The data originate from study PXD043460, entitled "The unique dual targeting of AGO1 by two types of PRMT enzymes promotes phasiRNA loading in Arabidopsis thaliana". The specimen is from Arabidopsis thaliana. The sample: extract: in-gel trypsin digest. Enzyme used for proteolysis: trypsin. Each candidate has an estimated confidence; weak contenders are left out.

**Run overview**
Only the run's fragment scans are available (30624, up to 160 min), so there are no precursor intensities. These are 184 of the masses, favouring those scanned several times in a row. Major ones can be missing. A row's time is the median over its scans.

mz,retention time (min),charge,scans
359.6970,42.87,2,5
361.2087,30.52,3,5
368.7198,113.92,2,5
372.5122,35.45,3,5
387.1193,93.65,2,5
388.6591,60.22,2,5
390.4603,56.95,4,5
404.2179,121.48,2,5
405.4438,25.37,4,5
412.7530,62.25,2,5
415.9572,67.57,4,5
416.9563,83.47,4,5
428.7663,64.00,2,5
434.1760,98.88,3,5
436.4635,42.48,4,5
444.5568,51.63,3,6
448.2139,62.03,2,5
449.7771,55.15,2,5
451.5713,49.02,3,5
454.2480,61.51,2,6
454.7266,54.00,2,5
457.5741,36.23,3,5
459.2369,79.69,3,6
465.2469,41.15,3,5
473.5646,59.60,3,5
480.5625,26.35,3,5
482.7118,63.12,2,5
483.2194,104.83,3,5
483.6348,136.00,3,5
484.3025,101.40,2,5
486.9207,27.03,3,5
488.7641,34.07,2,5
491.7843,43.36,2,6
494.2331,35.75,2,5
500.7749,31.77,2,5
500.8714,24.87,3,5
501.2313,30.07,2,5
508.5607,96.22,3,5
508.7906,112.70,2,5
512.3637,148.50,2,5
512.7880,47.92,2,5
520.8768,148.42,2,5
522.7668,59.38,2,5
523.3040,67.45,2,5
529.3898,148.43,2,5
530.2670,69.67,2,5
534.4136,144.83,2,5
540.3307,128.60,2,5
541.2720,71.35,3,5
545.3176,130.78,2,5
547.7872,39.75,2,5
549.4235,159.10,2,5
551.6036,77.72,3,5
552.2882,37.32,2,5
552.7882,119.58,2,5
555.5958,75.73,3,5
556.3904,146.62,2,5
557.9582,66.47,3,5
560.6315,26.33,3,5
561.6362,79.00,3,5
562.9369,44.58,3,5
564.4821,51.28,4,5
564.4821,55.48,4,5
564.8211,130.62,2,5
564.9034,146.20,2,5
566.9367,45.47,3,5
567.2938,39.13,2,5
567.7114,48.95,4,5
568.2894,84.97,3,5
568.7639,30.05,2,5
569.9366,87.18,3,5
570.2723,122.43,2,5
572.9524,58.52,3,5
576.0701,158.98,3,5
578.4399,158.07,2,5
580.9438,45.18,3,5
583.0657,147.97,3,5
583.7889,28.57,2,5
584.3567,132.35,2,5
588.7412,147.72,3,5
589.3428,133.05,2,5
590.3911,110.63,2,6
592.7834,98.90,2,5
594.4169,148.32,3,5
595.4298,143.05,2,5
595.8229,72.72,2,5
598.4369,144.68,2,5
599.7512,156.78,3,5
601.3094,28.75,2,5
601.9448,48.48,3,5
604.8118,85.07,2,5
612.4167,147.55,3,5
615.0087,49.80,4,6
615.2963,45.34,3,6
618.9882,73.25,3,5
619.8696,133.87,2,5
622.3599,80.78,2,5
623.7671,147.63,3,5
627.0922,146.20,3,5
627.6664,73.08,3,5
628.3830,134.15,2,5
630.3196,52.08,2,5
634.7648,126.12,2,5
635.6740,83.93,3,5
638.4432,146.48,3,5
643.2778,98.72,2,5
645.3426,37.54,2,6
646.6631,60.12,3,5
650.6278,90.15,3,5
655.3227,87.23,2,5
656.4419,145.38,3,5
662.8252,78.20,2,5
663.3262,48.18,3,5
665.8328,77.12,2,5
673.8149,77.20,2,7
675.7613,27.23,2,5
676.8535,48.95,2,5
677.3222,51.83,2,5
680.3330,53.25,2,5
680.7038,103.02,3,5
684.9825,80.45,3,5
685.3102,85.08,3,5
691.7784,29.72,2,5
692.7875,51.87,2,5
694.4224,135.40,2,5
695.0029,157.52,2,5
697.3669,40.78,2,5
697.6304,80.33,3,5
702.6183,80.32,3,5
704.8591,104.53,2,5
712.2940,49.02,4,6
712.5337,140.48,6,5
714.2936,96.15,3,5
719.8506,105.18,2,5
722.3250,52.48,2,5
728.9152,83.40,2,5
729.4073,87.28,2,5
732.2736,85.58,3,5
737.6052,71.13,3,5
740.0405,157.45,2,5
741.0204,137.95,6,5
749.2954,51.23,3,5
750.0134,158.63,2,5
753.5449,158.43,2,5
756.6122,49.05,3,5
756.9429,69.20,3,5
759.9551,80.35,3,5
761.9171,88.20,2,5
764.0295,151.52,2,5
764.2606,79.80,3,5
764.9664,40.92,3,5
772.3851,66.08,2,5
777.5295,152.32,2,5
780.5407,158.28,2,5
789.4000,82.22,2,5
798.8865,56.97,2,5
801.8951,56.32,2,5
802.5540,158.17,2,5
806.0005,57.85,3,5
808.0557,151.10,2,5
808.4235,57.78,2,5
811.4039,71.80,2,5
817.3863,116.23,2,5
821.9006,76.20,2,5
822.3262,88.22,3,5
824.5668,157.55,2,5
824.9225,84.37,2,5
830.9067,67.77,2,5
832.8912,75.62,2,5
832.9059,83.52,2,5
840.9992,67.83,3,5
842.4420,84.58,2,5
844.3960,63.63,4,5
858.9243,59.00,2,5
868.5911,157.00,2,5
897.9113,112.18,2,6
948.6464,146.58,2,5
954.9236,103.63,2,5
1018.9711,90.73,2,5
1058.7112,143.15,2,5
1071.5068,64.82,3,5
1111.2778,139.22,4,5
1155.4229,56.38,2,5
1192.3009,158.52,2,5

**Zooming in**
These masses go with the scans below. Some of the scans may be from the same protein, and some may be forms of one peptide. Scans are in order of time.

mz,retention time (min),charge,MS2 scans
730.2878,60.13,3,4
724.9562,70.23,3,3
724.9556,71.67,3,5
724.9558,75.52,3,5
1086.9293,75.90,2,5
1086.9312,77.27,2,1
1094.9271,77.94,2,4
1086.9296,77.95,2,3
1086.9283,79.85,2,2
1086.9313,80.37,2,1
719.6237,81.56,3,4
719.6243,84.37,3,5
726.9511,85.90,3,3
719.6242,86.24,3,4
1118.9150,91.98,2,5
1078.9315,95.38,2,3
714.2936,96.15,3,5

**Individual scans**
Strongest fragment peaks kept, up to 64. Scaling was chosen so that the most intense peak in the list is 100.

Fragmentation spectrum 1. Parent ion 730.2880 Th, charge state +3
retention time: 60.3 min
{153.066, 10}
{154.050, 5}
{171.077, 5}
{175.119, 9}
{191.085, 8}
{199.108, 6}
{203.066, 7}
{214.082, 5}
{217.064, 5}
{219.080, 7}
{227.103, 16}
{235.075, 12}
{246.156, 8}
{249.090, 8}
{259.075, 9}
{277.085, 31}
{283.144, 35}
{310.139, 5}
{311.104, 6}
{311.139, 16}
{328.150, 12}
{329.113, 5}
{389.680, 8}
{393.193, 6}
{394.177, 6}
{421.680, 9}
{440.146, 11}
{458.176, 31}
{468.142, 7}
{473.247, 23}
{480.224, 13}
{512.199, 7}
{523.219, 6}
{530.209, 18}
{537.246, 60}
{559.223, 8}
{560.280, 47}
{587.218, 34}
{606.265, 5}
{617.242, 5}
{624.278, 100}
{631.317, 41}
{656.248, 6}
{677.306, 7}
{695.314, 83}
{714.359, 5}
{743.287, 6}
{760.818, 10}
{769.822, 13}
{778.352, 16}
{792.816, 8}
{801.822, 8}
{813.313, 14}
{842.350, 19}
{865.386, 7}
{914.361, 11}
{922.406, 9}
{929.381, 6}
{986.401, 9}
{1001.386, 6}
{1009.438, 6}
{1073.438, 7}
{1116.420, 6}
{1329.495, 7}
Fragment ions: 175.119 y1 +R; 246.156 y2 +A; 842.350 y8; 421.680 y8²⁺; 929.381 y9 +S; 986.401 y10 +G; 1073.438 y11 +S; 801.822 y16²⁺; 311.139 b2 +FY; 458.176 b3 +M[Oxidation]; 587.218 b4 +E; 813.313 b6 +PE; 914.361 b7 +T; 1001.386 b8 +S; 1116.420 b9 +D; 792.816 y16-H2O²⁺; 394.177 b3-CH4SO; 523.219 b4-CH4SO; 1329.495 b12-H2O; 283.144 a2; 559.223 a4; 310.139 internal-PET-H2O; 328.150 internal-PET; 440.146 internal-YM[Oxidation]E; 530.209 internal-PETSD; 617.242 internal-PETSDS
What it could be:
1. FYM[Oxidation]EPETSDSGSM[Dioxidation]ASGSMAR: 45%
2. FYM[Oxidation]EPETSDSGSMASGSM[Dioxidation]AR: 40%
3. anything else: 15%

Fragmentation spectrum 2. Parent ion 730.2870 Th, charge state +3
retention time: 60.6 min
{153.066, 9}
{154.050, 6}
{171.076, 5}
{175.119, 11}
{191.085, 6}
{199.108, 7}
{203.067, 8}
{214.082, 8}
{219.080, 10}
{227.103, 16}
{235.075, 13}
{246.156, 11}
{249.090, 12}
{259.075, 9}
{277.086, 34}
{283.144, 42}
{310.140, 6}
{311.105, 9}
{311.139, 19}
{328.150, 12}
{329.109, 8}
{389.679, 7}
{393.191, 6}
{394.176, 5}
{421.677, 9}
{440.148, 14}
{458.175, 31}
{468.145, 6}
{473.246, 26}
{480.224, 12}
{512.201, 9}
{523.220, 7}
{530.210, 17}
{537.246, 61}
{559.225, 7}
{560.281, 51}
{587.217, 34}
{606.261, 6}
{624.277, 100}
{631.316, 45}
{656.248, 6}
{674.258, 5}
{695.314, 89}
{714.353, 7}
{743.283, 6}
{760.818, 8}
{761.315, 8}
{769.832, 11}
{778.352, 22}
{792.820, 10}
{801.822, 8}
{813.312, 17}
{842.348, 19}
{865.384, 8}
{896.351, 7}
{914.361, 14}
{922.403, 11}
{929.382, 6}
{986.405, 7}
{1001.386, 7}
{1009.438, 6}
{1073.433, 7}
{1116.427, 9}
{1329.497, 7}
Fragment ions: 175.119 y1 +R; 246.156 y2 +A; 842.348 y8; 421.677 y8²⁺; 929.382 y9 +S; 986.405 y10 +G; 1073.433 y11 +S; 801.822 y16²⁺; 311.139 b2 +FY; 458.175 b3 +M[Oxidation]; 587.217 b4 +E; 813.312 b6 +PE; 914.361 b7 +T; 1001.386 b8 +S; 1116.427 b9 +D; 792.820 y16-H2O²⁺; 394.176 b3-CH4SO; 523.220 b4-CH4SO; 896.351 b7-H2O; 1329.497 b12-H2O; 283.144 a2; 559.225 a4; 310.140 internal-PET-H2O; 328.150 internal-PET; 440.148 internal-YM[Oxidation]E; 530.210 internal-PETSD
What it could be:
1. FYM[Oxidation]EPETSDSGSM[Dioxidation]ASGSMAR: 50%
2. FYM[Oxidation]EPETSDSGSMASGSM[Dioxidation]AR: 35%
3. anything else: 15%

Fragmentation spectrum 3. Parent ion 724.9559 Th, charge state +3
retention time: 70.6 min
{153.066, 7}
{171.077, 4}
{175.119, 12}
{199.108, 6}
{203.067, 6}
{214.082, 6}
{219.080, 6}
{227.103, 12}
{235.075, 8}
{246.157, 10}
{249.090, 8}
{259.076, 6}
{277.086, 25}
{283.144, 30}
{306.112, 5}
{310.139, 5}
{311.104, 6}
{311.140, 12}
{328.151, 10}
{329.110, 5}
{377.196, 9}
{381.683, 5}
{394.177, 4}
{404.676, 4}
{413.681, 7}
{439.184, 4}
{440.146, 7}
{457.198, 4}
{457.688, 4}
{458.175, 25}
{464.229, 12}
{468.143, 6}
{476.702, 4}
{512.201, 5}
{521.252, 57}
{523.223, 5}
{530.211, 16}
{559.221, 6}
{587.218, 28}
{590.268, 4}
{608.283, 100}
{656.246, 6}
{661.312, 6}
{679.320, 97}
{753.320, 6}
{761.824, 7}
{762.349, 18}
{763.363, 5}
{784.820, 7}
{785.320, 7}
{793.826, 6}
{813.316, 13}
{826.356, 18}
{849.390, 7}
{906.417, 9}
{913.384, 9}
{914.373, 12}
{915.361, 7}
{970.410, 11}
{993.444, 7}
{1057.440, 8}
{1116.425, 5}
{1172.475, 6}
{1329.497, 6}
Fragment ions: 175.119 y1 +R; 246.157 y2 +A; 377.196 y3 +M; 464.229 y4 +S; 521.252 y5 +G; 608.283 y6 +S; 679.320 y7 +A; 826.356 y8 +M[Oxidation]; 413.681 y8²⁺; 913.384 y9 +S; 457.198 y9²⁺; 970.410 y10 +G; 1057.440 y11 +S; 1172.475 y12 +D; 793.826 y16²⁺; 311.140 b2 +FY; 458.175 b3 +M[Oxidation]; 587.218 b4 +E; 813.316 b6 +PE; 1116.425 b9 +TSD; 590.268 y6-H2O; 661.312 y7-H2O; 381.683 y8-CH4SO²⁺; 404.676 y8-H2O²⁺; 849.390 y9-CH4SO; 906.417 y10-CH4SO; 476.702 y10-H2O²⁺; 993.444 y11-CH4SO; 761.824 y16-CH4SO²⁺; 784.820 y16-H2O²⁺; 785.320 y16-NH3²⁺; 394.177 b3-CH4SO; 523.223 b4-CH4SO; 1329.497 b12-H2O; 283.144 a2; 559.221 a4; 199.108 internal-EP-CO; 203.067 internal-SD; 219.080 internal-M[Oxidation]A; 227.103 internal-EP; 235.075 internal-SM[Oxidation]; 249.090 internal-M[Oxidation]E-CO; 259.076 internal-M[Oxidation]E-H2O; 277.086 internal-M[Oxidation]E; 306.112 internal-SM[Oxidation]A; 310.139 internal-PET-H2O; 311.104 internal-YM[Oxidation]; 328.151 internal-PET; 440.146 internal-YM[Oxidation]E; 530.211 internal-PETSD
What it could be:
1. FYM[Oxidation]EPETSDSGSM[Oxidation]ASGSMAR: 99%

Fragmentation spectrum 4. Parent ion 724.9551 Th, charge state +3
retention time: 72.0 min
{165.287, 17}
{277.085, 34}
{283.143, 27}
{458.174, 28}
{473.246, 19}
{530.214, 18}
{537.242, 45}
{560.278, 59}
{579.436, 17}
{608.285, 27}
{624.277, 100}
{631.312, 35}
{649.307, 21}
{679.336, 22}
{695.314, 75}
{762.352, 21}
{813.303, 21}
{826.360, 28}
The same precursor as scan 3. A modification may sit on another residue here, which would move the fragments between the two sites. Recurring here: scan 3's b3, b6 and y8.
Fragment ions: 537.242 y5; 624.277 y6 +S; 695.314 y7 +A; 826.360 y8 +M; 458.174 b3 +FYM[Oxidation]; 813.303 b6 +EPE; 473.246 y5-CH4SO; 560.278 y6-CH4SO; 631.312 y7-CH4SO; 762.352 y8-CH4SO; 283.143 a2; 277.085 internal-M[Oxidation]E
What it could be:
1. FYM[Oxidation]EPETSDSGSMASGSM[Oxidation]AR: 90%

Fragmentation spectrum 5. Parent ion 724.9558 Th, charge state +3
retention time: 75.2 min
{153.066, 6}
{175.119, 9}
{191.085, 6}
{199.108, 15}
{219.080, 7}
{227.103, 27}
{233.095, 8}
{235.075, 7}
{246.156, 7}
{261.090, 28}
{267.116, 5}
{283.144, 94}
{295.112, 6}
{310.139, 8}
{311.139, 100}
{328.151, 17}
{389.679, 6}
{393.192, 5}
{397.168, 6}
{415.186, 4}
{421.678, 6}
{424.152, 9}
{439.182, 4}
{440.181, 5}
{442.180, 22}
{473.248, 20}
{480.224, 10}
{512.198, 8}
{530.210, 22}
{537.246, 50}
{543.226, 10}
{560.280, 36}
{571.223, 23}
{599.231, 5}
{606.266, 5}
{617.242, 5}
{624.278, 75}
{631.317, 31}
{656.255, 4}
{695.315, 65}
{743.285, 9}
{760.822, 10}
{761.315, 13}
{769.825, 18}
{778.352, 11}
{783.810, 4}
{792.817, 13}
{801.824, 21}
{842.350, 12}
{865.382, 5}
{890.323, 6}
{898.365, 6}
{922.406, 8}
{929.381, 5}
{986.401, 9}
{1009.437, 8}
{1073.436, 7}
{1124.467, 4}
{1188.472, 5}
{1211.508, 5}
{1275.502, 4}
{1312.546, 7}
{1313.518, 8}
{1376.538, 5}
Same precursor as scan 3, but 5 min later. A modification may sit on another residue here, which would move the fragments between the two sites. Recurring here: that scan's b2, y1 and y2.
Fragment ions: 175.119 y1 +R; 246.156 y2 +A; 393.192 y3 +M[Oxidation]; 480.224 y4 +S; 537.246 y5 +G; 624.278 y6 +S; 695.315 y7 +A; 842.350 y8 +M[Oxidation]; 421.678 y8²⁺; 929.381 y9 +S; 986.401 y10 +G; 1073.436 y11 +S; 1188.472 y12 +D; 1275.502 y13 +S; 1376.538 y14 +T; 801.824 y16²⁺ +PE; 311.139 b2 +FY; 442.180 b3 +M; 571.223 b4 +E; 898.365 b7 +PET; 473.248 y5-CH4SO; 560.280 y6-CH4SO; 606.266 y6-H2O; 631.317 y7-CH4SO; 778.352 y8-CH4SO; 389.679 y8-CH4SO²⁺; 865.382 y9-CH4SO; 922.406 y10-CH4SO; 1009.437 y11-CH4SO; 1124.467 y12-CH4SO; 1312.546 y14-CH4SO; 769.825 y16-CH4SO²⁺; 792.817 y16-H2O²⁺; 283.144 a2; 543.226 a4; 191.085 internal-M[Oxidation]A-CO; 199.108 internal-EP-CO; 219.080 internal-M[Oxidation]A; 227.103 internal-EP; 233.095 internal-ME-CO; 235.075 internal-SM[Oxidation]; 261.090 internal-ME; 267.116 internal-YM-CO; 295.112 internal-YM; 310.139 internal-PET-H2O; 328.151 internal-PET; 424.152 internal-YME; 530.210 internal-PETSD; 617.242 internal-PETSDS
What it could be:
1. FYMEPETSDSGSM[Oxidation]ASGSM[Oxidation]AR: 99%

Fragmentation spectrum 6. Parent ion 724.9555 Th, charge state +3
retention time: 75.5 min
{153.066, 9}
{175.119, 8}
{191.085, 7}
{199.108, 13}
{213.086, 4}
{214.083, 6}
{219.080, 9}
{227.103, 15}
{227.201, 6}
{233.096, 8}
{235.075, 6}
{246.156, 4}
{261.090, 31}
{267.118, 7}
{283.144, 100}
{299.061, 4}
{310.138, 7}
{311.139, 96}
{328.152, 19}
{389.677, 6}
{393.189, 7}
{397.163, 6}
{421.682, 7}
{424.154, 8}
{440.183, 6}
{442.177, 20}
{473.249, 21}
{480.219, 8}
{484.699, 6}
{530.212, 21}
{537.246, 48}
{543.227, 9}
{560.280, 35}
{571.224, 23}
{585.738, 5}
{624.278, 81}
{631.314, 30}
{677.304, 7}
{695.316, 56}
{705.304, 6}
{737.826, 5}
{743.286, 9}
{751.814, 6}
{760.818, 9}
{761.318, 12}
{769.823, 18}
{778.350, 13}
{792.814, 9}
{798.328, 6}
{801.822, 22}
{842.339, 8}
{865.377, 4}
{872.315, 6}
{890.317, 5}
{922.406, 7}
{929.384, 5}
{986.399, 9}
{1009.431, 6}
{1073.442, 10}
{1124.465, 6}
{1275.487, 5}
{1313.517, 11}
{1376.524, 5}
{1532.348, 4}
The same precursor as scan 5 and at about the same time. The peaks in common include scan 5's y8, y8²⁺, y9, y10, y11, y13, y14 and y16²⁺.
Fragment ions: 175.119 y1 +R; 246.156 y2 +A; 393.189 y3 +M[Oxidation]; 480.219 y4 +S; 537.246 y5 +G; 624.278 y6 +S; 695.316 y7 +A; 842.339 y8 +M[Oxidation]; 421.682 y8²⁺; 929.384 y9 +S; 986.399 y10 +G; 1073.442 y11 +S; 1275.487 y13 +SD; 1376.524 y14 +T; 801.822 y16²⁺ +PE; 311.139 b2 +FY; 442.177 b3 +M; 571.224 b4 +E; 473.249 y5-CH4SO; 560.280 y6-CH4SO; 631.314 y7-CH4SO; 677.304 y7-H2O; 778.350 y8-CH4SO; 389.677 y8-CH4SO²⁺; 922.406 y10-CH4SO; 484.699 y10-H2O²⁺; 1009.431 y11-CH4SO; 1124.465 y12-CH4SO; 585.738 y12-H2O²⁺; 769.823 y16-CH4SO²⁺; 792.814 y16-H2O²⁺; 1313.517 b12-H2O; 283.144 a2; 543.227 a4; 191.085 internal-M[Oxidation]A-CO; 199.108 internal-EP-CO; 219.080 internal-M[Oxidation]A; 227.103 internal-EP; 233.096 internal-ME-CO; 235.075 internal-SM[Oxidation]; 261.090 internal-ME; 310.138 internal-PET-H2O; 328.152 internal-PET; 424.154 internal-YME; 530.212 internal-PETSD
What it could be:
1. FYMEPETSDSGSM[Oxidation]ASGSM[Oxidation]AR: 99%

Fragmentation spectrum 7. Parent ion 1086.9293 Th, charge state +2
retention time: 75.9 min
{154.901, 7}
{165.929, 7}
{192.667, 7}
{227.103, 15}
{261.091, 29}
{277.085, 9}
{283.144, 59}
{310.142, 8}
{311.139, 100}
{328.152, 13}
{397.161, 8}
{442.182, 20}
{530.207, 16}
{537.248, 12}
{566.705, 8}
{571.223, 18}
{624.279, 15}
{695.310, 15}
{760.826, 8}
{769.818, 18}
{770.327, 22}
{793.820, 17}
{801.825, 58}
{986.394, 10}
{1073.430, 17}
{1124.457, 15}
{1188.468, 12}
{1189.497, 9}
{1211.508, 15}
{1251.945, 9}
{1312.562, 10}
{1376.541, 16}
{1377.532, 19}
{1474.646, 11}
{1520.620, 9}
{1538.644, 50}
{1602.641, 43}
The same neutral mass as scan 4, in a different charge state, but 4 min later. A modification may sit on another residue here, which would move the fragments between the two sites. Shared peaks include that scan's y5, y6 and y7.
Fragment ions: 537.248 y5; 624.279 y6 +S; 695.310 y7 +A; 986.394 y10 +GSM[Oxidation]; 1073.430 y11 +S; 1188.468 y12 +D; 1376.541 y14 +TS; 1602.641 y16 +PE; 801.825 y16²⁺; 311.139 b2 +FY; 442.182 b3 +M; 571.223 b4 +E; 1538.644 y16-CH4SO; 283.144 a2; 227.103 internal-EP; 261.091 internal-ME; 310.142 internal-PET-H2O; 328.152 internal-PET; 530.207 internal-PETSD
What it could be:
1. FYMEPETSDSGSM[Oxidation]ASGSM[Oxidation]AR: 99%

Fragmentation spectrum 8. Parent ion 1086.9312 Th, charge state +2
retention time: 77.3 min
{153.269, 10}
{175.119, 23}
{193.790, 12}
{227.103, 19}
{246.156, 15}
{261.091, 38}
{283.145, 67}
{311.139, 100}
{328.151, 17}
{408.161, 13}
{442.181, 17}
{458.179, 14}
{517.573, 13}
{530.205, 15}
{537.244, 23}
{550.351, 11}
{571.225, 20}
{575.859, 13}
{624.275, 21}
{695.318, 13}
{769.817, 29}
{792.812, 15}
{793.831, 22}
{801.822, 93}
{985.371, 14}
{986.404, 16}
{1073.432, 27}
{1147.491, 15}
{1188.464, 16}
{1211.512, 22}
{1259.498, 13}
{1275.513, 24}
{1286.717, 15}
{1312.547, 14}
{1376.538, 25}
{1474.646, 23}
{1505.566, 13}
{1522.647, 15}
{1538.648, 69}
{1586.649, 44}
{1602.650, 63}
The same neutral mass as scan 3, in a different charge state, but 7 min later. A modification may sit on another residue here, which would move the fragments between the two sites. Shared peaks include that scan's b2, y1 and y2.
Fragment ions: 175.119 y1 +R; 246.156 y2 +A; 537.244 y5 +GSM[Oxidation]; 624.275 y6 +S; 695.318 y7 +A; 986.404 y10 +GSM[Oxidation]; 1073.432 y11 +S; 1188.464 y12 +D; 1275.513 y13 +S; 1376.538 y14 +T; 1505.566 y15 +E; 1602.650 y16 +P; 801.822 y16²⁺; 311.139 b2 +FY; 442.181 b3 +M; 571.225 b4 +E; 1312.547 y14-CH4SO; 1538.648 y16-CH4SO; 792.812 y16-H2O²⁺; 283.145 a2; 227.103 internal-EP; 261.091 internal-ME; 328.151 internal-PET
What it could be:
1. FYMEPETSDSGSM[Oxidation]ASGSM[Oxidation]AR: 99%

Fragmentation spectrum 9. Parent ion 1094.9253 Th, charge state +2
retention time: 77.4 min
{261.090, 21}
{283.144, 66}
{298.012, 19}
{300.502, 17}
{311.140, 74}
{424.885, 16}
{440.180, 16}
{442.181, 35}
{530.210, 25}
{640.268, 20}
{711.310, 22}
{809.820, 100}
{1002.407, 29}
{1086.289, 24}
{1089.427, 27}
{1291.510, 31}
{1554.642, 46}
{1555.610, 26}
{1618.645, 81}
Fragment ions: 640.268 y6; 711.310 y7 +A; 1002.407 y10 +GSM[Oxidation]; 1089.427 y11 +S; 1291.510 y13 +SD; 1618.645 y16 +PET; 809.820 y16²⁺; 311.140 b2 +FY; 442.181 b3 +M; 1554.642 y16-CH4SO; 283.144 a2; 261.090 internal-ME; 530.210 internal-PETSD
What it could be:
1. FYMEPETSDSGSM[Oxidation]ASGSM[Dioxidation]AR: 35%
2. anything else: 65%

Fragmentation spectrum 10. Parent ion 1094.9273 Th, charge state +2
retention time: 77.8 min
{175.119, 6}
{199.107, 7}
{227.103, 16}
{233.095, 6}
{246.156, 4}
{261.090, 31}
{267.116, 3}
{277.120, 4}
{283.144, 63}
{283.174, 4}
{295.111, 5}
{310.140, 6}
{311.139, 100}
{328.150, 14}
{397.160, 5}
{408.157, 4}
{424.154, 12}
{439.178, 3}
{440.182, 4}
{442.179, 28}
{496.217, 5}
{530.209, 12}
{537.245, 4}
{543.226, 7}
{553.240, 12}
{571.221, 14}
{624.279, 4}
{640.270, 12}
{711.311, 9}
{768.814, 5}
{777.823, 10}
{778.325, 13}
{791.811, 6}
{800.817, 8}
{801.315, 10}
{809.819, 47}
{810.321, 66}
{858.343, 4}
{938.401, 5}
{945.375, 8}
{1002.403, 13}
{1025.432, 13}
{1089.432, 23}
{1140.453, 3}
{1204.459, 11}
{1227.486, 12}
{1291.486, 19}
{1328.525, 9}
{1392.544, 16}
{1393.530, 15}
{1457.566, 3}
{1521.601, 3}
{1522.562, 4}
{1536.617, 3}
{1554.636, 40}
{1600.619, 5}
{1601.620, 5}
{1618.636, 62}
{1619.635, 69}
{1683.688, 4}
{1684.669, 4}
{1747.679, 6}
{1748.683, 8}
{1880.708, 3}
Compared with scan 8, this peptide measures about 15.99 Da heavier. Recurring here: scan 8's b2, b3, b4, y1 and y2. Shifted by that mass: that scan's y5 to 553.240, y6 to 640.270, y7 to 711.311, y10 to 1002.403, y11 to 1089.432.
Fragment ions: 175.119 y1 +R; 246.156 y2 +A; 496.217 y4 +SM[Dioxidation]; 553.240 y5 +G; 640.270 y6 +S; 711.311 y7 +A; 858.343 y8 +M[Oxidation]; 945.375 y9 +S; 1002.403 y10 +G; 1089.432 y11 +S; 1204.459 y12 +D; 1291.486 y13 +S; 1392.544 y14 +T; 1618.636 y16 +PE; 809.819 y16²⁺; 1747.679 y17 +E; 311.139 b2 +FY; 442.179 b3 +M; 571.221 b4 +E; 938.401 y10-CH4SO; 1025.432 y11-CH4SO; 1140.453 y12-CH4SO; 1227.486 y13-CH4SO; 1554.636 y16-CH4SO; 1600.619 y16-H2O; 1601.620 y16-NH3; 777.823 y16-CH4SO²⁺; 800.817 y16-H2O²⁺; 801.315 y16-NH3²⁺; 283.144 a2; 543.226 a4; 199.107 internal-EP-CO; 227.103 internal-EP; 233.095 internal-ME-CO; 261.090 internal-ME; 267.116 internal-YM-CO; 295.111 internal-YM; 310.140 internal-PET-H2O; 328.150 internal-PET; 424.154 internal-YME; 530.209 internal-PETSD; 778.325 y16-CH4SO²⁺ isotope; 810.321 y16²⁺ isotope; 1619.635 y16 isotope; 1748.683 y17 isotope
What it could be:
1. FYMEPETSDSGSM[Oxidation]ASGSM[Dioxidation]AR: 90%

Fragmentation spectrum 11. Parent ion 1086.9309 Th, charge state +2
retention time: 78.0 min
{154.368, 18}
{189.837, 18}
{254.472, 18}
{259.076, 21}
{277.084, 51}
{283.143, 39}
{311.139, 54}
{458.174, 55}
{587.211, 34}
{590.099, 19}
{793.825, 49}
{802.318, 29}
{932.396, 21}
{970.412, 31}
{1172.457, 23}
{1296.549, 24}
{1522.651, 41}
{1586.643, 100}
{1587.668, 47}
The same neutral mass as scan 3, in a different charge state, but 7 min later. The peaks in common include that scan's b2, b3, b4, y10, y12 and y16²⁺.
Fragment ions: 970.412 y10; 1172.457 y12 +DS; 1586.643 y16; 793.825 y16²⁺; 311.139 b2 +FY; 458.174 b3 +M[Oxidation]; 587.211 b4 +E; 1296.549 y14-CH4SO; 1522.651 y16-CH4SO; 283.143 a2; 259.076 internal-M[Oxidation]E-H2O; 277.084 internal-M[Oxidation]E
What it could be:
1. FYM[Oxidation]EPETSDSGSM[Oxidation]ASGSMAR: 65%
2. FYM[Oxidation]EPETSDSGSMASGSM[Oxidation]AR: 25%

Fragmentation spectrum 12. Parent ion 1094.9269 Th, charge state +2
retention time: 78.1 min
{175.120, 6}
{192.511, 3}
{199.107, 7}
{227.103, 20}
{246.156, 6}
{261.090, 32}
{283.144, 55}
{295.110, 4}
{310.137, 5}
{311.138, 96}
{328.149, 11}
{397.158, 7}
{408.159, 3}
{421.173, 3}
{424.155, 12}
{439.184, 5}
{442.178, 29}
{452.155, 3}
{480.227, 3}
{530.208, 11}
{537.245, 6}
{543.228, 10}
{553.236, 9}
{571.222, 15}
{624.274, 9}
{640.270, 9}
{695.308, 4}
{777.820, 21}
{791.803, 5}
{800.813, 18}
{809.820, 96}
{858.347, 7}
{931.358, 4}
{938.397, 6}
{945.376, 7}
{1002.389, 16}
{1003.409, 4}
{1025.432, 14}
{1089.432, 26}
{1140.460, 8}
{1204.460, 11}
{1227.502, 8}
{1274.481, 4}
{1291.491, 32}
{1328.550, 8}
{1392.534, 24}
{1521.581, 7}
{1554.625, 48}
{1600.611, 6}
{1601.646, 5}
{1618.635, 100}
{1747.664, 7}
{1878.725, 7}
Same precursor as scan 10 and at about the same time. A modification may sit on another residue here, which would move the fragments between the two sites. Recurring here: scan 10's y10, y11, y12, y13, y14, y16, y16²⁺ and y17.
Fragment ions: 175.120 y1 +R; 246.156 y2 +A; 480.227 y4 +SM[Oxidation]; 537.245 y5 +G; 624.274 y6 +S; 695.308 y7 +A; 858.347 y8 +M[Dioxidation]; 945.376 y9 +S; 1002.389 y10 +G; 1089.432 y11 +S; 1204.460 y12 +D; 1291.491 y13 +S; 1392.534 y14 +T; 1521.581 y15 +E; 1618.635 y16 +P; 809.820 y16²⁺; 1747.664 y17 +E; 1878.725 y18 +M; 311.138 b2 +FY; 442.178 b3 +M; 571.222 b4 +E; 938.397 y10-CH4SO; 1025.432 y11-CH4SO; 1140.460 y12-CH4SO; 1554.625 y16-CH4SO; 1600.611 y16-H2O; 777.820 y16-CH4SO²⁺; 800.813 y16-H2O²⁺; 931.358 y18-NH3²⁺; 283.144 a2; 543.228 a4; 199.107 internal-EP-CO; 227.103 internal-EP; 261.090 internal-ME; 295.110 internal-YM; 328.149 internal-PET; 424.155 internal-YME; 530.208 internal-PETSD
What it could be:
1. FYMEPETSDSGSM[Dioxidation]ASGSM[Oxidation]AR: 90%

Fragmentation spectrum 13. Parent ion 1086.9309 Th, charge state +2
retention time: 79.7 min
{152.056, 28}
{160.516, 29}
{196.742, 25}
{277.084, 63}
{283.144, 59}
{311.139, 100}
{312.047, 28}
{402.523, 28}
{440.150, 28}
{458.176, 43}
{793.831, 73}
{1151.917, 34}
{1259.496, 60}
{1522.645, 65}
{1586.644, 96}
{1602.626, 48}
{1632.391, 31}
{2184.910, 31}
Fragment ions: 1259.496 y13; 1586.644 y16 +PET; 793.831 y16²⁺; 311.139 b2 +FY; 458.176 b3 +M[Oxidation]; 1522.645 y16-CH4SO; 283.144 a2; 277.084 internal-M[Oxidation]E; 440.150 internal-YM[Oxidation]E
What it could be:
1. FYM[Oxidation]EPETSDSGSM[Oxidation]ASGSMAR: 45%
2. FYM[Oxidation]EPETSDSGSMASGSM[Oxidation]AR: 15%
3. anything else: 40%

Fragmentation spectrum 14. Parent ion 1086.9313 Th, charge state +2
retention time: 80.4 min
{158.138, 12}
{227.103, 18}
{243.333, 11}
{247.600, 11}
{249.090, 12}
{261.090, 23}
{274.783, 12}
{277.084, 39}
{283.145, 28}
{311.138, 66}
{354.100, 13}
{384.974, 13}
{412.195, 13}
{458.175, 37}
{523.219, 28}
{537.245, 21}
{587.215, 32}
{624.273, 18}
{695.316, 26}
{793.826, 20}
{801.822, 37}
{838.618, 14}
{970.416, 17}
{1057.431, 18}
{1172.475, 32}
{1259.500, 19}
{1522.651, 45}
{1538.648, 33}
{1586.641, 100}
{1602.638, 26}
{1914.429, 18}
The same precursor as scan 8, but 3 min later. A modification may sit on another residue here, which would move the fragments between the two sites. The peaks in common include that scan's b2, y5, y6 and y7.
Fragment ions: 537.245 y5; 624.273 y6 +S; 695.316 y7 +A; 970.416 y10 +GSM; 1057.431 y11 +S; 1172.475 y12 +D; 1259.500 y13 +S; 1586.641 y16 +PET; 793.826 y16²⁺; 311.138 b2 +FY; 458.175 b3 +M[Oxidation]; 587.215 b4 +E; 1522.651 y16-CH4SO; 523.219 b4-CH4SO; 283.145 a2; 227.103 internal-EP; 249.090 internal-M[Oxidation]E-CO; 277.084 internal-M[Oxidation]E
What it could be:
1. FYM[Oxidation]EPETSDSGSMASGSM[Oxidation]AR: 99%

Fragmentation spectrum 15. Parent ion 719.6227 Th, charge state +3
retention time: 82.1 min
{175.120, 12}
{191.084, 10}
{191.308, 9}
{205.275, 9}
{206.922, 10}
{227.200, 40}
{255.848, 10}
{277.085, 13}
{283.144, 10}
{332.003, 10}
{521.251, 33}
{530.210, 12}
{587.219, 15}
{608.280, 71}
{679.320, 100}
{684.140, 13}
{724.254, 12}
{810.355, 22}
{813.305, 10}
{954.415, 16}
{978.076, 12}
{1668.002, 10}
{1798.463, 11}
Relative to scan 4, this peptide measures about 16.00 Da lighter. The peaks in common include scan 4's b6. Moved by the same mass: that scan's y5 to 521.251, y6 to 608.280, y7 to 679.320, y8 to 810.355.
Fragment ions: 175.120 y1 +R; 521.251 y5; 608.280 y6 +S; 679.320 y7 +A; 810.355 y8 +M; 954.415 y10 +GS; 587.219 b4; 813.305 b6 +PE; 283.144 a2; 277.085 internal-M[Oxidation]E; 530.210 internal-PETSD
What it could be:
1. FYM[Oxidation]EPETSDSGSMASGSMAR: 90%

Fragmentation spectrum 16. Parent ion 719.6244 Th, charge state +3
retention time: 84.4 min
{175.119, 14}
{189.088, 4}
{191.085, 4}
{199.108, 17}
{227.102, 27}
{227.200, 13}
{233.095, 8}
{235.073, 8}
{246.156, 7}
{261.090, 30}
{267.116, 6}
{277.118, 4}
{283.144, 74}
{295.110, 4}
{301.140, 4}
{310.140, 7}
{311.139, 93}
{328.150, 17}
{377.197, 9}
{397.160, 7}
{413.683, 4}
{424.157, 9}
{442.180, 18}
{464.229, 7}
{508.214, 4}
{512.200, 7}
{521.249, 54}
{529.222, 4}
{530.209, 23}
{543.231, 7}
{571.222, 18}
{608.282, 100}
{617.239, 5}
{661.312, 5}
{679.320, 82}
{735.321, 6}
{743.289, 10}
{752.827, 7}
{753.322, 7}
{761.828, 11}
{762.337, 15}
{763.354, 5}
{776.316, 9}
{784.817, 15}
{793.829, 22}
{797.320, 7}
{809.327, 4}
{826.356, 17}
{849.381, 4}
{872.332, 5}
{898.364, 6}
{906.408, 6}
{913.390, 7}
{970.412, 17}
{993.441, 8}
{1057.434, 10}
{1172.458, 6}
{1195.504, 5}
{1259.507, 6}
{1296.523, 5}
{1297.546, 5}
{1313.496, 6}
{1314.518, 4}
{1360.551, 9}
Same precursor as scan 15, but 2 min later. A modification may sit on another residue here, which would move the fragments between the two sites. Shared peaks include that scan's y1, y5, y6 and y7.
Fragment ions: 175.119 y1 +R; 246.156 y2 +A; 377.197 y3 +M; 464.229 y4 +S; 521.249 y5 +G; 608.282 y6 +S; 679.320 y7 +A; 826.356 y8 +M[Oxidation]; 413.683 y8²⁺; 913.390 y9 +S; 970.412 y10 +G; 1057.434 y11 +S; 529.222 y11²⁺; 1172.458 y12 +D; 1259.507 y13 +S; 1360.551 y14 +T; 793.829 y16²⁺ +PE; 311.139 b2 +FY; 442.180 b3 +M; 571.222 b4 +E; 797.320 b6 +PE; 898.364 b7 +T; 661.312 y7-H2O; 809.327 y8-NH3; 906.408 y10-CH4SO; 993.441 y11-CH4SO; 1195.504 y13-CH4SO; 761.828 y16-CH4SO²⁺; 784.817 y16-H2O²⁺; 1313.496 b12-H2O; 283.144 a2; 543.231 a4; 189.088 internal-TS; 199.108 internal-EP-CO; 227.102 internal-EP; 233.095 internal-ME-CO; 235.073 internal-SM[Oxidation]; 261.090 internal-ME; 267.116 internal-YM-CO; 295.110 internal-YM; 310.140 internal-PET-H2O; 328.150 internal-PET; 424.157 internal-YME; 530.209 internal-PETSD; 617.239 internal-PETSDS
What it could be:
1. FYMEPETSDSGSM[Oxidation]ASGSMAR: 99%

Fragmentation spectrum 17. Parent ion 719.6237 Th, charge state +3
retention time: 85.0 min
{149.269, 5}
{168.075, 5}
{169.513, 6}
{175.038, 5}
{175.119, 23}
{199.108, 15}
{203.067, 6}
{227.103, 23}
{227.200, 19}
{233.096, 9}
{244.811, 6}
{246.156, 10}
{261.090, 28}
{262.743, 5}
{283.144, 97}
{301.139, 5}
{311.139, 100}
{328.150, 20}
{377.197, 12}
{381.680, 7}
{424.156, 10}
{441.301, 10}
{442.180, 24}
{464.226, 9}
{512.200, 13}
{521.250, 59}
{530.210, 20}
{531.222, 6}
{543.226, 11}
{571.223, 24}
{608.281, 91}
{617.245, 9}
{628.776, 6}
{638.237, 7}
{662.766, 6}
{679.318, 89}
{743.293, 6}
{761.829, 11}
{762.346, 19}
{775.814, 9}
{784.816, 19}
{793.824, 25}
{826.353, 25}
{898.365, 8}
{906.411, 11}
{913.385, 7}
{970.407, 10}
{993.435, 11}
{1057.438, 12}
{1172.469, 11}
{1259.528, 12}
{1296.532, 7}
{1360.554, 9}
Same precursor as scan 16. The peaks in common include that scan's y7, y8, y9, y10, y11, y12, y14 and y16²⁺.
Fragment ions: 175.119 y1 +R; 246.156 y2 +A; 377.197 y3 +M; 464.226 y4 +S; 521.250 y5 +G; 608.281 y6 +S; 679.318 y7 +A; 826.353 y8 +M[Oxidation]; 913.385 y9 +S; 970.407 y10 +G; 1057.438 y11 +S; 1172.469 y12 +D; 1360.554 y14 +TS; 793.824 y16²⁺ +PE; 311.139 b2 +FY; 442.180 b3 +M; 571.223 b4 +E; 898.365 b7 +PET; 906.411 y10-CH4SO; 993.435 y11-CH4SO; 761.829 y16-CH4SO²⁺; 784.816 y16-H2O²⁺; 283.144 a2; 543.226 a4; 199.108 internal-EP-CO; 203.067 internal-SD; 227.103 internal-EP; 233.096 internal-ME-CO; 261.090 internal-ME; 328.150 internal-PET; 424.156 internal-YME; 530.210 internal-PETSD; 617.245 internal-PETSDS
What it could be:
1. FYMEPETSDSGSM[Oxidation]ASGSMAR: 99%

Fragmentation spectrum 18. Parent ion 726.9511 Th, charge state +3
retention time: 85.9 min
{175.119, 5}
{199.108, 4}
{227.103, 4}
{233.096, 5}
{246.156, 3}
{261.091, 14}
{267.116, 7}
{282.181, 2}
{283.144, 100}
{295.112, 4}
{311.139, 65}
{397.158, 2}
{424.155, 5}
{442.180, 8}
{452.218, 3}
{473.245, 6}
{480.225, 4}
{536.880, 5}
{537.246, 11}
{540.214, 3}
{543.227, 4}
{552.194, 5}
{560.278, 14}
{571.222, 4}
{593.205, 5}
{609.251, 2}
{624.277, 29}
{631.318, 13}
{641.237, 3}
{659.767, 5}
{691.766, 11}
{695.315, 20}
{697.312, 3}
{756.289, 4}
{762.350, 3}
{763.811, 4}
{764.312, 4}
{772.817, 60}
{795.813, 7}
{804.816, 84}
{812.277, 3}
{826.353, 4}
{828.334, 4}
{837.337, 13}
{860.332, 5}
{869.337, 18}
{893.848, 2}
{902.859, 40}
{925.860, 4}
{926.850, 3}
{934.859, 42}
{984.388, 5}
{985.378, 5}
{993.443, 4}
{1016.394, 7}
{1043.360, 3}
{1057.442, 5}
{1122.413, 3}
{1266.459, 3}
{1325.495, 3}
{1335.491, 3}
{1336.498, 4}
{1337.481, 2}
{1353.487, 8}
Against scan 14, the neutral mass is about 5.98 Da heavier. The peaks in common include scan 14's b2, y5, y6, y7 and y11.
Fragment ions: 175.119 y1 +R; 246.156 y2 +A; 480.225 y4 +SM[Oxidation]; 537.246 y5 +G; 624.277 y6 +S; 695.315 y7 +A; 826.353 y8 +M; 1057.442 y11 +SGS; 691.766 y14²⁺ +TSD[Cation:Na]; 756.289 y15²⁺ +E; 804.816 y16²⁺ +P; 869.337 y17²⁺ +E; 934.859 y18²⁺ +M; 1016.394 y19²⁺ +Y; 311.139 b2 +FY; 442.180 b3 +M; 571.222 b4 +E; 1122.413 b9; 1266.459 b11 +SG; 1353.487 b12 +S; 473.245 y5-CH4SO; 560.278 y6-CH4SO; 631.318 y7-CH4SO; 993.443 y11-CH4SO; 659.767 y14-CH4SO²⁺; 772.817 y16-CH4SO²⁺; 795.813 y16-H2O²⁺; 837.337 y17-CH4SO²⁺; 860.332 y17-H2O²⁺; 902.859 y18-CH4SO²⁺; 925.860 y18-H2O²⁺; 984.388 y19-CH4SO²⁺; 1335.491 b12-H2O; 283.144 a2; 543.227 a4; 1325.495 a12; 199.108 internal-EP-CO; 227.103 internal-EP; 233.096 internal-ME-CO; 261.091 internal-ME; 267.116 internal-YM-CO; 295.112 internal-YM; 424.155 internal-YME; 552.194 internal-PETSD[Cation:Na]; 1336.498 b12-H2O isotope
What it could be:
1. FYMEPETSDSGSMASGSM[Oxidation]AR, carrying a sodium ion in place of a proton (+21.982 Da) at an undetermined site: 90%

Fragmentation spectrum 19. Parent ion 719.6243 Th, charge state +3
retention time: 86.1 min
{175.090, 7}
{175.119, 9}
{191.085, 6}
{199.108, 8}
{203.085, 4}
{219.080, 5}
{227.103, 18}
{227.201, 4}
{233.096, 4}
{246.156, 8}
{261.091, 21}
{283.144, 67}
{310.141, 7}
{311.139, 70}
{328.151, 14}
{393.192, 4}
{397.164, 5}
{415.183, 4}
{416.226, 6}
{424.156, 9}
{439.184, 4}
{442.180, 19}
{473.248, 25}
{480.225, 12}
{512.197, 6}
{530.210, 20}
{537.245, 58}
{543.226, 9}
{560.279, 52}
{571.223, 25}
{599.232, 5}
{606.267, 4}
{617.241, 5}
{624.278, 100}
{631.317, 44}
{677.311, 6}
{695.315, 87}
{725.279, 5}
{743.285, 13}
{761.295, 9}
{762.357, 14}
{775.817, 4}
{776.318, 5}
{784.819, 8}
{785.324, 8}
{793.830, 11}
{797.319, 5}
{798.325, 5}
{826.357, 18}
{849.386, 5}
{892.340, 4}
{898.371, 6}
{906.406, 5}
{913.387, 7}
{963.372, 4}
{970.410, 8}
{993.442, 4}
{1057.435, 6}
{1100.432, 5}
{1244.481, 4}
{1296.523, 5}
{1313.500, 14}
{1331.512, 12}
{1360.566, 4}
Same precursor as scan 16, but 2 min later. A modification may sit on another residue here, which would move the fragments between the two sites. The peaks in common include that scan's b7, y1, y2, y8, y9, y10, y11 and y16²⁺.
Fragment ions: 175.119 y1 +R; 246.156 y2 +A; 393.192 y3 +M[Oxidation]; 480.225 y4 +S; 537.245 y5 +G; 624.278 y6 +S; 695.315 y7 +A; 826.357 y8 +M; 913.387 y9 +S; 970.410 y10 +G; 1057.435 y11 +S; 793.830 y16²⁺; 311.139 b2 +FY; 442.180 b3 +M; 571.223 b4 +E; 797.319 b6 +PE; 898.371 b7 +T; 1100.432 b9 +SD; 1244.481 b11 +SG; 1331.512 b12 +S; 416.226 y4-CH4SO; 473.248 y5-CH4SO; 560.279 y6-CH4SO; 606.267 y6-H2O; 631.317 y7-CH4SO; 677.311 y7-H2O; 762.357 y8-CH4SO; 849.386 y9-CH4SO; 906.406 y10-CH4SO; 993.442 y11-CH4SO; 784.819 y16-H2O²⁺; 1313.500 b12-H2O; 283.144 a2; 543.226 a4; 175.090 internal-MA-CO; 191.085 internal-SM-CO; 199.108 internal-EP-CO; 203.085 internal-MA; 219.080 internal-SM; 227.103 internal-EP; 233.096 internal-ME-CO; 261.091 internal-ME; 310.141 internal-PET-H2O; 328.151 internal-PET; 415.183 internal-PETS; 424.156 internal-YME; 530.210 internal-PETSD; 617.241 internal-PETSDS; 785.324 y16-H2O²⁺ isotope
What it could be:
1. FYMEPETSDSGSMASGSM[Oxidation]AR: 99%

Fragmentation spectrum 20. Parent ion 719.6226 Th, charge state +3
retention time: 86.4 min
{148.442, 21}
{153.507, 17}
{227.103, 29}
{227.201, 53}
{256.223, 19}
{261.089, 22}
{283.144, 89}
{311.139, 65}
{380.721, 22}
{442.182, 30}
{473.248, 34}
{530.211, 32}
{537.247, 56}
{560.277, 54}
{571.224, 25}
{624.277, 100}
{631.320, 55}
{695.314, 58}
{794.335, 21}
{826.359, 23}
The same precursor as scan 17. A modification may sit on another residue here, which would move the fragments between the two sites. The peaks in common include scan 17's b2, b3, b4 and y8.
Fragment ions: 537.247 y5; 624.277 y6 +S; 695.314 y7 +A; 826.359 y8 +M; 311.139 b2 +FY; 442.182 b3 +M; 571.224 b4 +E; 473.248 y5-CH4SO; 560.277 y6-CH4SO; 631.320 y7-CH4SO; 283.144 a2; 227.103 internal-EP; 261.089 internal-ME; 530.211 internal-PETSD
What it could be:
1. FYMEPETSDSGSMASGSM[Oxidation]AR: 90%

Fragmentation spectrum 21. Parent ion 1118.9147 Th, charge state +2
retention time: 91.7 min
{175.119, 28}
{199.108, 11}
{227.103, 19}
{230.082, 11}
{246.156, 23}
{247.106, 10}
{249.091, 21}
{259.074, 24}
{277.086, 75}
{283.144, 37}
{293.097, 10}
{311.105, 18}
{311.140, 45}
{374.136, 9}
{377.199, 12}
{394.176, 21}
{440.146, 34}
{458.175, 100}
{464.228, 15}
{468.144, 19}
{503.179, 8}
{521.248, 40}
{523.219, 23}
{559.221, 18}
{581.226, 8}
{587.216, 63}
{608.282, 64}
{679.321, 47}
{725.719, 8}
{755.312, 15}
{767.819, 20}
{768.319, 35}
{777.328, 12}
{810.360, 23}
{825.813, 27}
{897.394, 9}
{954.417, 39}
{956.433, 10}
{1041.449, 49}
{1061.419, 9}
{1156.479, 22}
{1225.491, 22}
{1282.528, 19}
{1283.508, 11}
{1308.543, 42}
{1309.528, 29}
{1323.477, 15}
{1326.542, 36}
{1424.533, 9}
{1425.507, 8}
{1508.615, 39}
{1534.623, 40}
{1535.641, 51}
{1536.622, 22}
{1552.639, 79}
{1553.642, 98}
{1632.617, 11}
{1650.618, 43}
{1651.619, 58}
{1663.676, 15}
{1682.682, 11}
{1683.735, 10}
Relative to scan 14, this peptide measures about 63.97 Da heavier. The peaks in common include that scan's b2, b3 and b4. Shifted by that mass, divided by the ion's charge: scan 14's y13 to 1323.477, y16 to 1650.618, y16²⁺ to 825.813.
Fragment ions: 175.119 y1 +R; 246.156 y2 +A; 377.199 y3 +M; 464.228 y4 +S; 521.248 y5 +G; 608.282 y6 +S; 679.321 y7 +A; 810.360 y8 +M; 897.394 y9 +S; 954.417 y10 +G; 1041.449 y11 +S; 1156.479 y12 +D; 1323.477 y13 +S[Phospho]; 1424.533 y14 +T; 1650.618 y16 +PE; 825.813 y16²⁺; 311.140 b2 +FY; 458.175 b3 +M[Oxidation]; 587.216 b4 +E; 1225.491 y13-H3PO4; 1326.542 y14-H3PO4; 1552.639 y16-H3PO4; 1632.617 y16-H2O; 394.176 b3-CH4SO; 523.219 b4-CH4SO; 283.144 a2; 559.221 a4; 199.108 internal-EP-CO; 227.103 internal-EP; 249.091 internal-M[Oxidation]E-CO; 259.074 internal-M[Oxidation]E-H2O; 277.086 internal-M[Oxidation]E; 311.105 internal-YM[Oxidation]; 374.136 internal-M[Oxidation]EP; 440.146 internal-YM[Oxidation]E; 503.179 internal-M[Oxidation]EPE; 1553.642 y16-H3PO4 isotope; 1651.619 y16 isotope
What it could be:
1. FYM[Oxidation]EPETS[Phospho]DSGSMASGSMAR: 98%

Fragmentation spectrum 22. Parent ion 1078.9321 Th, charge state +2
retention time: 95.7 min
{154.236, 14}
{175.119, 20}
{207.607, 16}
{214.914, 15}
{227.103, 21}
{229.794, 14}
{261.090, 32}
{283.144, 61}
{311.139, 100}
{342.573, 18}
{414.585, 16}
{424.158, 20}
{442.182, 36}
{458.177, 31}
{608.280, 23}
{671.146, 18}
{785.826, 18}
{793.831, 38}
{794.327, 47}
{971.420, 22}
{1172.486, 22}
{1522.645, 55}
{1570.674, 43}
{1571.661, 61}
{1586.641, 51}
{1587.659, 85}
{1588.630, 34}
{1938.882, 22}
Same neutral mass as scan 17, in a different charge state, but 11 min later. Shared peaks include that scan's b2, b3, y1, y6, y12 and y16²⁺.
Fragment ions: 175.119 y1 +R; 608.280 y6; 1172.486 y12; 1586.641 y16; 793.831 y16²⁺; 311.139 b2 +FY; 442.182 b3 +M; 1522.645 y16-CH4SO; 283.144 a2; 424.158 internal-YME; 794.327 y16²⁺ isotope
What it could be:
1. FYMEPETSDSGSM[Oxidation]ASGSMAR: 90%

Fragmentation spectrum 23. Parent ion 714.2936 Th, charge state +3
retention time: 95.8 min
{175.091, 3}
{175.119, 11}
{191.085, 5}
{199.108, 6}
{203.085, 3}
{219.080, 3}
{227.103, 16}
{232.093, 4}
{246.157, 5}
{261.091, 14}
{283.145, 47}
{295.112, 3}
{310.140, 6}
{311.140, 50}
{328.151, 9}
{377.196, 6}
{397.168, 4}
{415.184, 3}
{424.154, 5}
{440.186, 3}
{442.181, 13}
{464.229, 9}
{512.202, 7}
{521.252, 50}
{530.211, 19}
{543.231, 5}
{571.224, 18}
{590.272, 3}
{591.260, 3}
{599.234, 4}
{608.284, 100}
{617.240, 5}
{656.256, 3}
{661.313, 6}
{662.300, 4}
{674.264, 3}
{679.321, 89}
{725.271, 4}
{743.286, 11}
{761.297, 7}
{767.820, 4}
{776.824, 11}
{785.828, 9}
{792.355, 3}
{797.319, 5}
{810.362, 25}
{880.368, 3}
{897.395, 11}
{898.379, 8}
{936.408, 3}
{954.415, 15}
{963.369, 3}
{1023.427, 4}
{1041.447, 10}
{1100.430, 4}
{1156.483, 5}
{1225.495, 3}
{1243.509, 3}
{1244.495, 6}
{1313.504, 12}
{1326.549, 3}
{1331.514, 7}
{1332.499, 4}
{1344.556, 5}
Compared with scan 20, this peptide measures about 15.99 Da lighter. Shared peaks include scan 20's b2, b3 and b4. Shifted by that mass: scan 20's y5 to 521.252, y6 to 608.284, y7 to 679.321, y8 to 810.362.
Fragment ions: 175.119 y1 +R; 246.157 y2 +A; 377.196 y3 +M; 464.229 y4 +S; 521.252 y5 +G; 608.284 y6 +S; 679.321 y7 +A; 810.362 y8 +M; 897.395 y9 +S; 954.415 y10 +G; 1041.447 y11 +S; 1156.483 y12 +D; 1243.509 y13 +S; 1344.556 y14 +T; 785.828 y16²⁺ +PE; 311.140 b2 +FY; 442.181 b3 +M; 571.224 b4 +E; 797.319 b6 +PE; 1100.430 b9 +TSD; 1331.514 b12 +SGS; 590.272 y6-H2O; 591.260 y6-NH3; 661.313 y7-H2O; 662.300 y7-NH3; 792.355 y8-H2O; 397.168 y8-NH3²⁺; 936.408 y10-H2O; 1225.495 y13-H2O; 1326.549 y14-H2O; 776.824 y16-H2O²⁺; 1313.504 b12-H2O; 283.145 a2; 543.231 a4; 175.091 internal-MA-CO; 191.085 internal-SM-CO; 199.108 internal-EP-CO; 203.085 internal-MA; 219.080 internal-SM; 227.103 internal-EP; 232.093 internal-SGS; 261.091 internal-ME; 295.112 internal-YM; 310.140 internal-PET-H2O; 328.151 internal-PET; 415.184 internal-PETS; 424.154 internal-YME; 530.211 internal-PETSD; 617.240 internal-PETSDS
What it could be:
1. FYMEPETSDSGSMASGSMAR: 99%

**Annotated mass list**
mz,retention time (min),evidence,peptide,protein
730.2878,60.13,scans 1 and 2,FYM[Oxidation]EPETSDSGSM[Dioxidation]ASGSMAR (site uncertain),AGO1
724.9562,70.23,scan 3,FYM[Oxidation]EPETSDSGSM[Oxidation]ASGSMAR,AGO1
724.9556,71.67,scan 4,FYM[Oxidation]EPETSDSGSMASGSM[Oxidation]AR,AGO1
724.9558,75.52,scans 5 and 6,FYMEPETSDSGSM[Oxidation]ASGSM[Oxidation]AR,AGO1
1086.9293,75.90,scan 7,FYMEPETSDSGSM[Oxidation]ASGSM[Oxidation]AR,AGO1
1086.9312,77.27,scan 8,FYMEPETSDSGSM[Oxidation]ASGSM[Oxidation]AR,AGO1
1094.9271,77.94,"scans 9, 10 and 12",FYMEPETSDSGSM[Dioxidation]ASGSM[Oxidation]AR,AGO1
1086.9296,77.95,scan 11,FYM[Oxidation]EPETSDSGSM[Oxidation]ASGSMAR (site uncertain),AGO1
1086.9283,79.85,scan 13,FYM[Oxidation]EPETSDSGSM[Oxidation]ASGSMAR (only a guess),"AGO1, if the peptide is right"
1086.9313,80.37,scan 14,FYM[Oxidation]EPETSDSGSMASGSM[Oxidation]AR,AGO1
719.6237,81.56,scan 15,FYM[Oxidation]EPETSDSGSMASGSMAR,AGO1
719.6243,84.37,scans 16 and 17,FYMEPETSDSGSM[Oxidation]ASGSMAR,AGO1
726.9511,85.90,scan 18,"FYMEPETSDSGSMASGSM[Oxidation]AR plus a sodium ion in place of a proton (+21.982 Da), site not determined",AGO1
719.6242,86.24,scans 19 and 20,FYMEPETSDSGSMASGSM[Oxidation]AR,AGO1
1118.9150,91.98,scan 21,FYM[Oxidation]EPETS[Phospho]DSGSMASGSMAR,AGO1
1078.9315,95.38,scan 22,FYMEPETSDSGSM[Oxidation]ASGSMAR,AGO1
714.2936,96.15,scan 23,FYMEPETSDSGSMASGSMAR,AGO1